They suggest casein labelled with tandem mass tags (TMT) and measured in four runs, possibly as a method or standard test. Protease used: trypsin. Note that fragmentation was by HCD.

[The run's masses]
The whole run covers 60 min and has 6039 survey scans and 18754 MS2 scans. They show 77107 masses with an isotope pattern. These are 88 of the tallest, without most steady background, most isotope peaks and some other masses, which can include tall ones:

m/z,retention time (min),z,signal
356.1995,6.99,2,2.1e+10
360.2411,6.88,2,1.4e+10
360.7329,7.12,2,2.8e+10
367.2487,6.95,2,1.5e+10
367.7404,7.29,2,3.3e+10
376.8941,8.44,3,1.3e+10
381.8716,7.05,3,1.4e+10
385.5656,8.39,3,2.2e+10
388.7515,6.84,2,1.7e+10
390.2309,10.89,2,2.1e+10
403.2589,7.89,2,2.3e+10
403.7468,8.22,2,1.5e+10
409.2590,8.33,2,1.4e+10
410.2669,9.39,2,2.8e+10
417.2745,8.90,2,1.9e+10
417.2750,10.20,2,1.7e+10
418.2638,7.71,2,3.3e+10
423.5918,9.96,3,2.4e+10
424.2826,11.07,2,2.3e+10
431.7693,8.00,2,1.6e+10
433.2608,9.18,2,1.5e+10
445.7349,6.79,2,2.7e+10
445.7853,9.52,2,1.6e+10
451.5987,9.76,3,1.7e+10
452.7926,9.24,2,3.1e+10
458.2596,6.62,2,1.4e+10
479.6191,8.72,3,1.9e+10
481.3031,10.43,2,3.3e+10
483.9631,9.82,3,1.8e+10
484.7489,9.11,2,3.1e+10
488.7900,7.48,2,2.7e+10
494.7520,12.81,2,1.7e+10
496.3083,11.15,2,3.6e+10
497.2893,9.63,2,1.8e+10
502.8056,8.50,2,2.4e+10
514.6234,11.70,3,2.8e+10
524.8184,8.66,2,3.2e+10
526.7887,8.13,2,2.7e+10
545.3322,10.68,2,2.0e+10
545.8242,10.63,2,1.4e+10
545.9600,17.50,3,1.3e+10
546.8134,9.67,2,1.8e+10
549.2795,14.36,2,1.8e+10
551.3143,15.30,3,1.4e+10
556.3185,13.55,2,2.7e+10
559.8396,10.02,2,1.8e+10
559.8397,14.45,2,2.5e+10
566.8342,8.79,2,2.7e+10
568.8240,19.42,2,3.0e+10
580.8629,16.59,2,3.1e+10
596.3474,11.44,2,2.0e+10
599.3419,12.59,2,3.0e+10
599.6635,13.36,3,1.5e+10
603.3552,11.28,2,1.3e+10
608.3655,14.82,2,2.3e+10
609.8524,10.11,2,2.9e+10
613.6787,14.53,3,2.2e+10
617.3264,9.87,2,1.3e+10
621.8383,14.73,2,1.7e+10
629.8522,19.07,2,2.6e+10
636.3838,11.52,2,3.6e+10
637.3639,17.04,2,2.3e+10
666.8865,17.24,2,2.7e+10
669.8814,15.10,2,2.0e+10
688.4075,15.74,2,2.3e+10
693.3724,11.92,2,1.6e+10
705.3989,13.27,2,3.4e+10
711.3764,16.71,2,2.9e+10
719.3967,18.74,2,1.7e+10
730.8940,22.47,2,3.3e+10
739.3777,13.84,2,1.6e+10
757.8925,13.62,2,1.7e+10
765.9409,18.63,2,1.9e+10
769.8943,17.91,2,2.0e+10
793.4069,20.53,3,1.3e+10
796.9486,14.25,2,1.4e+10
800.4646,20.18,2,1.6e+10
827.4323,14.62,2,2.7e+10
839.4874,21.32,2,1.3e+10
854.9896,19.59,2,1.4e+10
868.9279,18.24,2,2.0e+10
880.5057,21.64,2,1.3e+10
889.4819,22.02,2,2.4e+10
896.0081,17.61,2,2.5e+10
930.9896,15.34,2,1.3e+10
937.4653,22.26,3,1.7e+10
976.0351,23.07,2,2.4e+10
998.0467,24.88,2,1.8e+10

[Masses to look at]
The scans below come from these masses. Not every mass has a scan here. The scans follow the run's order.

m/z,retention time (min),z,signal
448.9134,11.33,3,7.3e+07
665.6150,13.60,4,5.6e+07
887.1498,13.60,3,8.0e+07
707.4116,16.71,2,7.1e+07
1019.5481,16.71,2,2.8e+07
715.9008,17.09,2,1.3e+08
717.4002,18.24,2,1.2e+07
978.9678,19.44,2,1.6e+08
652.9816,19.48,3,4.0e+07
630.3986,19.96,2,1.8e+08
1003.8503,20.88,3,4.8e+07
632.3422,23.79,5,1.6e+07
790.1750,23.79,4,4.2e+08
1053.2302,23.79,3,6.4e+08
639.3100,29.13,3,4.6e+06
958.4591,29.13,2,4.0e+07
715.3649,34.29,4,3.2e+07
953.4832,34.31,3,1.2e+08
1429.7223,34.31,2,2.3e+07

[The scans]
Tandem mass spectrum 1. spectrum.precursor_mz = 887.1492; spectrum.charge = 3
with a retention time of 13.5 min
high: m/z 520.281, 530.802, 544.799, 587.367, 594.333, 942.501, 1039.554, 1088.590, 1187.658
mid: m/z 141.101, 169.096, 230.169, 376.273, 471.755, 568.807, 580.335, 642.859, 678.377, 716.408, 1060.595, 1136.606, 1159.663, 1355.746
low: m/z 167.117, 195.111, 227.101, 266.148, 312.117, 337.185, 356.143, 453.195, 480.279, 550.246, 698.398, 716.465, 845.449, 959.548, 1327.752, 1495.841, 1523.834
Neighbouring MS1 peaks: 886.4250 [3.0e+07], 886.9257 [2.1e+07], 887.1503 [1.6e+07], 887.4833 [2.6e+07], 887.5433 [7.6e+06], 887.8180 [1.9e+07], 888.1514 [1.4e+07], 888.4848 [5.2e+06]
Labelled peaks: y1 +K(tmt) = 376.273, y3 +PN = 587.367, y4 +E = 716.408, y5 +E = 845.449, y6 +P = 942.501, y6++ = 471.755, y7 +P = 1039.554, y7++ = 520.281, y8 +P = 1136.606, y8++ = 568.807, b2 +(tmt)-K(tmt)E = 716.465, b4 +EN = 959.548, b4++ = 480.279, b5 +E = 1088.590, b5++ = 544.799, b6 +V = 1187.658, b6++ = 594.333, b7++ +P = 642.859, b8 +A = 1355.746, b8++ = 678.377, b10 +PA = 1523.834, y4-H2O = 698.398, a5 = 1060.595, a6 = 1159.663, a8 = 1327.752, a10 = 1495.841, int PA-CO = 141.101, int PP-CO = 167.117, int PA = 169.096, int PP = 195.111, int PE = 227.101, int PAP = 266.148, int PAPA = 337.185, int PEE = 356.143, int PPEE = 453.195, int PPPEE = 550.246, tag ion = 230.169
Proposed sequence: (tmt)-K(tmt)EENEVPAPAPPPEEPNK(tmt)
Conf.: very strong, 99%

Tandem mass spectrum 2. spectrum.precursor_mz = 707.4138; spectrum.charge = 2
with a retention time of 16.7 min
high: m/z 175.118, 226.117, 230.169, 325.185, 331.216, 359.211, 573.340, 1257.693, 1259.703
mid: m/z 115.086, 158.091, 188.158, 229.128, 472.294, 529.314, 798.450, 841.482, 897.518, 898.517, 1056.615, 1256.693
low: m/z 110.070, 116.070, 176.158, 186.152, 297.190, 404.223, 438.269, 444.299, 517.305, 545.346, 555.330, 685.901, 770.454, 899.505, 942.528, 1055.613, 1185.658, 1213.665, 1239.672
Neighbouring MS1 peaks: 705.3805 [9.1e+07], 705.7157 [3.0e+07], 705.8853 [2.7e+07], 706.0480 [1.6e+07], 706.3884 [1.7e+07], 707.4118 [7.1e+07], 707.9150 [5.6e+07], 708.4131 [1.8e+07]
Labelled peaks: y1 +R = 175.118, y4 +SAA = 404.223, y5 +I = 517.305, y8 +PQV = 841.482, y9 +T = 942.528, y10 +L = 1055.613, b1 +(tmt)-E = 359.211, b2 +L = 472.294, b3 +T = 573.340, b5 +PQ = 798.450, b6 +V = 897.518, y1-NH3 = 158.091, y2-NH3 = 229.128, b3-H2O = 555.330, a1 = 331.216, a2 = 444.299, a3 = 545.346, a5 = 770.454, int PQ = 226.117, int PQV = 325.185, int PQVI = 438.269, tag ion = 230.169, b6 isotope = 898.517
Proposed sequence: (tmt)-ELTPQVISAAR
Conf.: very strong, 99%

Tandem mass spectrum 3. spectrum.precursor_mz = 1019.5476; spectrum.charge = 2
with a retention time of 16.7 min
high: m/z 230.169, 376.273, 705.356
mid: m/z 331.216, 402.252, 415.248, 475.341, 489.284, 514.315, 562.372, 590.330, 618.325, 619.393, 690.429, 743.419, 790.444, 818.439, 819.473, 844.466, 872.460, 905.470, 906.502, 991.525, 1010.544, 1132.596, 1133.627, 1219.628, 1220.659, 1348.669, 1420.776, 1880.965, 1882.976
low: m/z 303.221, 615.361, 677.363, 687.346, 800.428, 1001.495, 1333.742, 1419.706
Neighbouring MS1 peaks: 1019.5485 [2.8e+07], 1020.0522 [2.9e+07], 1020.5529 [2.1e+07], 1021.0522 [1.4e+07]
Labelled peaks: y1 +K(tmt) = 376.273, y2 +V = 475.341, y3 +S = 562.372, y4 +G = 619.393, y5 +A = 690.429, y6 +E = 819.473, y7 +S = 906.502, y9 +NL = 1133.627, y10 +S = 1220.659, y11 +I = 1333.742, y12 +S = 1420.776, b1 +(tmt)-T = 331.216, b2 +A = 402.252, b3 +S = 489.284, b4 +E = 618.325, b5 +S = 705.356, b6 +I = 818.439, b7 +S = 905.470, b9 +NL = 1132.596, b10 +S = 1219.628, b11 +E = 1348.669, b12 +A = 1419.706, b5-H2O = 687.346, b6-H2O = 800.428, b8-H2O = 1001.495, a1 = 303.221, a4 = 590.330, a5 = 677.363, a6 = 790.444, precursor-H2O++ = 1010.544, tag ion = 230.169
Proposed sequence: (tmt)-TASESISNLSEAGSVK(tmt)
Conf.: very strong, 99%

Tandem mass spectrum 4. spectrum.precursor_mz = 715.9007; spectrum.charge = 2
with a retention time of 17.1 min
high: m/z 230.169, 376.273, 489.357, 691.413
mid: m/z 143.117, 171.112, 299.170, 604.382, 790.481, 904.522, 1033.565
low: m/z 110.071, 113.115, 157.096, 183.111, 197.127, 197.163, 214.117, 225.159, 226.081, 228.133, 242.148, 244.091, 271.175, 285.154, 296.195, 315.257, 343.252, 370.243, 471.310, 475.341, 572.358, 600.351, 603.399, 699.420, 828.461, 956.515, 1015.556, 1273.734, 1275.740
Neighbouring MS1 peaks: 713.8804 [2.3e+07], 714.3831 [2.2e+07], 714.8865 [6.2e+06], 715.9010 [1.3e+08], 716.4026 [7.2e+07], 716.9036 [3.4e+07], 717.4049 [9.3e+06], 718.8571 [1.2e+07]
Labelled peaks: y1 +K(tmt) = 376.273, y2 +L = 489.357, y3 +D = 604.382, y4 +S = 691.413, y5 +V = 790.481, y6 +N = 904.522, y7 +E = 1033.565, b2 +GL = 171.112, b3 +A = 242.148, b4 +G = 299.170, y7-H2O = 1015.556, a2 = 143.117, a4 = 271.175, int GV = 157.096, int NV = 214.117, int EN-H2O = 226.081, int AGV = 228.133, int EN = 244.091, tag ion = 230.169
Proposed sequence: GLAGVENVSDLK(tmt)
Conf.: very strong, 99%

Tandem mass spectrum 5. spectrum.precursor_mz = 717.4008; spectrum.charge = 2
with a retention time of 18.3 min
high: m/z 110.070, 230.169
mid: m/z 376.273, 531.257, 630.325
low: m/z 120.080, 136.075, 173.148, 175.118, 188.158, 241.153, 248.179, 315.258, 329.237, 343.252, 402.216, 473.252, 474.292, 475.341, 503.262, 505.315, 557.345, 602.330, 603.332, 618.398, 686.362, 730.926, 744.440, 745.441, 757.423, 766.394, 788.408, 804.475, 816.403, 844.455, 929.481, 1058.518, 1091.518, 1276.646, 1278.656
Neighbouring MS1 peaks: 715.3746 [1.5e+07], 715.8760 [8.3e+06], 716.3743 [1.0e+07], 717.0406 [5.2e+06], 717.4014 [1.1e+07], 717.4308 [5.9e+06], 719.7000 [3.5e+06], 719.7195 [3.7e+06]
Labelled peaks: y1 +K(tmt) = 376.273, y2 +E = 505.315, y3 +I = 618.398, y4 +W = 804.475, b2 +(tmt)-GD = 402.216, b3 +E = 531.257, b4 +V = 630.325, b5 +W = 816.403, b6 +I = 929.481, b7 +E = 1058.518, a3 = 503.262, a4 = 602.330, a5 = 788.408, tag ion = 230.169
Proposed sequence: (tmt)-GDEVWIEK(tmt)
Conf.: very strong, 99%

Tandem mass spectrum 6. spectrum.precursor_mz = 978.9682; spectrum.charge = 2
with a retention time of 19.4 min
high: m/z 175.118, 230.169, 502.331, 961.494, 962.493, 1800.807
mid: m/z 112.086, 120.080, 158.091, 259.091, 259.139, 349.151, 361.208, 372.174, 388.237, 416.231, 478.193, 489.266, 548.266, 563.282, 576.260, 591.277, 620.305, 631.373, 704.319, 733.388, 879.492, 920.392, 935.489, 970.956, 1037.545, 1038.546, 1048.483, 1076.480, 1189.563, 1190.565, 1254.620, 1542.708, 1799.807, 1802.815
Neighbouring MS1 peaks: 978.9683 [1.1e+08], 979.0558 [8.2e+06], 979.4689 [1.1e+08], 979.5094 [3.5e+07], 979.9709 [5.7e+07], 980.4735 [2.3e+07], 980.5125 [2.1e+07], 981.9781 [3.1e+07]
Labelled peaks: y1 +R = 175.118, y9 = 1037.545, b2 +(tmt)-GE = 416.231, b3 +C(cam) = 576.260, b4 +Q = 704.319, b6 +SE = 920.392, b8 +GV = 1076.480, b9 +L = 1189.563, y1-NH3 = 158.091, a2 = 388.237, a3 = 548.266, a8 = 1048.483, imm(R-NH3) = 112.086, imm(F) = 120.080, tag ion = 230.169, y9 isotope = 1038.546, b9 isotope = 1190.565
Proposed sequence: (tmt)-GEC(cam)QSEGVLFFQGNR
Conf.: very strong, 99%

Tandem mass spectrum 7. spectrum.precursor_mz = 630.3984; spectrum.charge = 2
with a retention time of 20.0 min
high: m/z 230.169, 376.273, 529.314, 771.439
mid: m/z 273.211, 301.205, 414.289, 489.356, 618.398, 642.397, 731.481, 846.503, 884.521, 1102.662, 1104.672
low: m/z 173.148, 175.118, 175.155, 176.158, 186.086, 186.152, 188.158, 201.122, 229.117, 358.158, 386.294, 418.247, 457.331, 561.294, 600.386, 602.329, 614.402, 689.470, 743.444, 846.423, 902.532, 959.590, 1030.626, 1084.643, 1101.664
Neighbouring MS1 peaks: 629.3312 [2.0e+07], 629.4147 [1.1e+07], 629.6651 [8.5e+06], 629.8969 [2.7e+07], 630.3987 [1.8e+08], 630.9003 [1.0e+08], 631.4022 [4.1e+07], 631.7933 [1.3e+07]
Labelled peaks: y1 +K(tmt) = 376.273, y2 +I = 489.356, y3 +E = 618.398, y4 +L = 731.481, y5 +D = 846.503, y6 +I = 959.590, b1 +(tmt)-A = 301.205, b2 +I = 414.289, b3 +D = 529.314, b4 +L = 642.397, b5 +E = 771.439, b6 +I = 884.521, y3-H2O = 600.386, a1 = 273.211, a2 = 386.294, a4 = 614.402, a5 = 743.444, int ID-CO = 201.122, int ID = 229.117, int DLE = 358.158, tag ion = 230.169
Proposed sequence: (tmt)-AIDLEIK(tmt)
Conf.: strong, 90%

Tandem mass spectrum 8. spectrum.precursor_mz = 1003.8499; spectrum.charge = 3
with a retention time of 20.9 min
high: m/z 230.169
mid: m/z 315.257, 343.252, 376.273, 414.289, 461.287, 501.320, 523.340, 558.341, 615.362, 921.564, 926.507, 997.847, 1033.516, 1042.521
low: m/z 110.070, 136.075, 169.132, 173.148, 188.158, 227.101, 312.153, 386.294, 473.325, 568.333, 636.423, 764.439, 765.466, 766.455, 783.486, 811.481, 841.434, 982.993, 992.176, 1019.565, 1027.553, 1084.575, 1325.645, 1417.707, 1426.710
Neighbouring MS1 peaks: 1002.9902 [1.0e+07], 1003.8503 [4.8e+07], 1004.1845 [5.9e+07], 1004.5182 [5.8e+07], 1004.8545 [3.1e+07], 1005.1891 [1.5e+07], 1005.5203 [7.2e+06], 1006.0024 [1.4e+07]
Labelled peaks: y1 +K(tmt) = 376.273, y2 +F = 523.340, y3 +L = 636.423, y4 +E = 765.466, y5 +R = 921.564, y5++ = 461.287, y7++ +VD = 568.333, y15++ = 1042.521, b1 +(tmt)-L = 343.252, b2 +A = 414.289, b3 +S = 501.320, b4 +G = 558.341, b5 +G = 615.362, b7 +PV = 811.481, b8 +D = 926.507, b9 +T = 1027.553, b10 +G = 1084.575, y6-NH3 = 1019.565, y14-H2O++ = 982.993, y15-H2O++ = 1033.516, y22-NH3++ = 1325.645, a1 = 315.257, a2 = 386.294, a3 = 473.325, a7 = 783.486, precursor-H2O+++ = 997.847, int PVD = 312.153, imm(Y) = 136.075, tag ion = 230.169
Proposed sequence: (tmt)-LASGGPVDTGP(ox)EYQQEVDRELFK(tmt)
Conf.: moderate, 65%
Alternative assignments: other - very weak, 35%

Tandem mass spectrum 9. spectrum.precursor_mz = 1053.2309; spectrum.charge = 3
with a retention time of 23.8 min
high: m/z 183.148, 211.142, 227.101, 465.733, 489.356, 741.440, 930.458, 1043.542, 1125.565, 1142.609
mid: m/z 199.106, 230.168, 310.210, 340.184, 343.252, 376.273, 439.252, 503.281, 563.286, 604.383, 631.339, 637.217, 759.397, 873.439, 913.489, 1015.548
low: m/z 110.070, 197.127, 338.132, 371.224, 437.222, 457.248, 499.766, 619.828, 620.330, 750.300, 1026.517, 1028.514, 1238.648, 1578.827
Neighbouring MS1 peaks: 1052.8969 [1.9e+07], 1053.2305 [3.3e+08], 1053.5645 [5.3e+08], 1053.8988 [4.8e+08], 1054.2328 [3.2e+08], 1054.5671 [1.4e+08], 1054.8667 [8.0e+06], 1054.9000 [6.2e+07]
Labelled peaks: y1 +K(tmt) = 376.273, y2 +L = 489.356, y3 +D = 604.383, y4 +H = 741.440, y4++ = 371.224, y6 +GD = 913.489, y6++ = 457.248, y7 +D = 1028.514, y8 +P = 1125.565, y8++ = 563.286, y9 +L = 1238.648, y9++ = 619.828, b1 +(tmt)-I = 343.252, b2 +C(cam) = 503.281, b3 +Q = 631.339, b4 +Q = 759.397, b5 +N = 873.439, b6 +G = 930.458, b7 +I = 1043.542, b8 +V = 1142.609, b7-NH3 = 1026.517, a7 = 1015.548, int PI-CO = 183.148, int VP = 197.127, int EP-CO = 199.106, int PI = 211.142, int EP = 227.101, int IVP = 310.210, int PEI = 340.184, int PIVE = 439.252, int PDGDHD = 637.217, imm(H) = 110.070, tag ion = 230.168, y9++ isotope = 620.330
Proposed sequence: (tmt)-IC(cam)QQNGIVPIVEPEILPDGDHDLK(tmt)
Conf.: very strong, 99%

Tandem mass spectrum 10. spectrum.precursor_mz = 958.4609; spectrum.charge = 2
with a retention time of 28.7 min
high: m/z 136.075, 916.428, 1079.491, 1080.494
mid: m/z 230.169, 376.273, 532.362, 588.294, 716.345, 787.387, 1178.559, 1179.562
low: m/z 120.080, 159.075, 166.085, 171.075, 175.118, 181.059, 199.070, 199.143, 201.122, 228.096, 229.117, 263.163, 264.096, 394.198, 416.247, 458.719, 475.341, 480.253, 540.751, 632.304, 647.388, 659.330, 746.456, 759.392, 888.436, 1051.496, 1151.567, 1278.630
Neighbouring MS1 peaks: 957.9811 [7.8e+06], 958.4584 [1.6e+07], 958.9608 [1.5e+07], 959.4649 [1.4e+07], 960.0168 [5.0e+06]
Labelled peaks: y1 +F = 166.085, b1 +(tmt)-W = 416.247, b3 +GD = 588.294, b4 +A = 659.330, b5 +G = 716.345, b6 +A = 787.387, b7 +E = 916.428, b8 +Y = 1079.491, b9 +V = 1178.559, a6 = 759.392, a7 = 888.436, a8 = 1051.496, int TG = 159.075, int VV = 199.143, int VE-CO = 201.122, int VE = 229.117, imm(F) = 120.080, imm(Y) = 136.075, tag ion = 230.169, b8 isotope = 1080.494, b9 isotope = 1179.562
Proposed sequence: (tmt)-WGDAGAEYVVESTGVF
Conf.: very strong, 99%

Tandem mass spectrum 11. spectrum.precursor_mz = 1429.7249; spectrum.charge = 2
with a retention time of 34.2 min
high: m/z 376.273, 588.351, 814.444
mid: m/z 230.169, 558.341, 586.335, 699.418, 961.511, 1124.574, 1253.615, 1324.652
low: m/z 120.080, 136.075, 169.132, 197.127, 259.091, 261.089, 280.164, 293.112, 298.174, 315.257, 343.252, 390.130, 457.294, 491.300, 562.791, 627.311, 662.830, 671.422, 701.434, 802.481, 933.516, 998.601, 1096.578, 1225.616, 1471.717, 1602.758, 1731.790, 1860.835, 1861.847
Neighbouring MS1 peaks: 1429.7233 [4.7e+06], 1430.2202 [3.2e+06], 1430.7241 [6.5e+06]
Labelled peaks: y1 +K(tmt) = 376.273, y2 +D = 491.300, y3 +P = 588.351, y4 +I = 701.434, y5 +T = 802.481, y7 +PV = 998.601, b1 +(tmt)-L = 343.252, b2 +N = 457.294, b3 +E = 586.335, b4 +I = 699.418, b5 +D = 814.444, b6 +F = 961.511, b7 +Y = 1124.574, b8 +E = 1253.615, b9 +A = 1324.652, b10 +F = 1471.717, b11 +M = 1602.758, b12 +E = 1731.790, b13 +E = 1860.835, a1 = 315.257, a3 = 558.341, a4 = 671.422, a6 = 933.516, a7 = 1096.578, a8 = 1225.616, int PV-CO = 169.132, int PV = 197.127, int EE = 259.091, int ME = 261.089, int PVT-H2O = 280.164, int YE = 293.112, int PVT = 298.174, int MEE = 390.130, imm(F) = 120.080, imm(Y) = 136.075, tag ion = 230.169, b13 isotope = 1861.847
Proposed sequence: (tmt)-LNEIDFYEAFMEEPVTIPDK(tmt)
Conf.: very strong, 99%

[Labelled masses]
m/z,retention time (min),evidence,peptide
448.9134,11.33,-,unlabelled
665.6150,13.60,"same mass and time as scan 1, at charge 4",(tmt)-K(tmt)EENEVPAPAPPPEEPNK(tmt)
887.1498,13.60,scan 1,(tmt)-K(tmt)EENEVPAPAPPPEEPNK(tmt)
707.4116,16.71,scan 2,(tmt)-ELTPQVISAAR
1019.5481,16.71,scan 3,(tmt)-TASESISNLSEAGSVK(tmt)
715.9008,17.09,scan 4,GLAGVENVSDLK(tmt)
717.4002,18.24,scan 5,(tmt)-GDEVWIEK(tmt)
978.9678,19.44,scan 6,(tmt)-GEC(cam)QSEGVLFFQGNR
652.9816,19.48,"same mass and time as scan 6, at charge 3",(tmt)-GEC(cam)QSEGVLFFQGNR
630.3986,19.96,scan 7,(tmt)-AIDLEIK(tmt)
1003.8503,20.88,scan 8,(tmt)-LASGGPVDTGP(ox)EYQQEVDRELFK(tmt) (uncertain)
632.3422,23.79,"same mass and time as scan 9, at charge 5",(tmt)-IC(cam)QQNGIVPIVEPEILPDGDHDLK(tmt)
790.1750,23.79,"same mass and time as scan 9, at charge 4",(tmt)-IC(cam)QQNGIVPIVEPEILPDGDHDLK(tmt)
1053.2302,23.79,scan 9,(tmt)-IC(cam)QQNGIVPIVEPEILPDGDHDLK(tmt)
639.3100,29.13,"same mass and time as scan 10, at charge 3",(tmt)-WGDAGAEYVVESTGVF
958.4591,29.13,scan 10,(tmt)-WGDAGAEYVVESTGVF
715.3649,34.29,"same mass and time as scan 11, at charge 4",(tmt)-LNEIDFYEAFMEEPVTIPDK(tmt)
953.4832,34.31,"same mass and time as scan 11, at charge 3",(tmt)-LNEIDFYEAFMEEPVTIPDK(tmt)
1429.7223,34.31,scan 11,(tmt)-LNEIDFYEAFMEEPVTIPDK(tmt)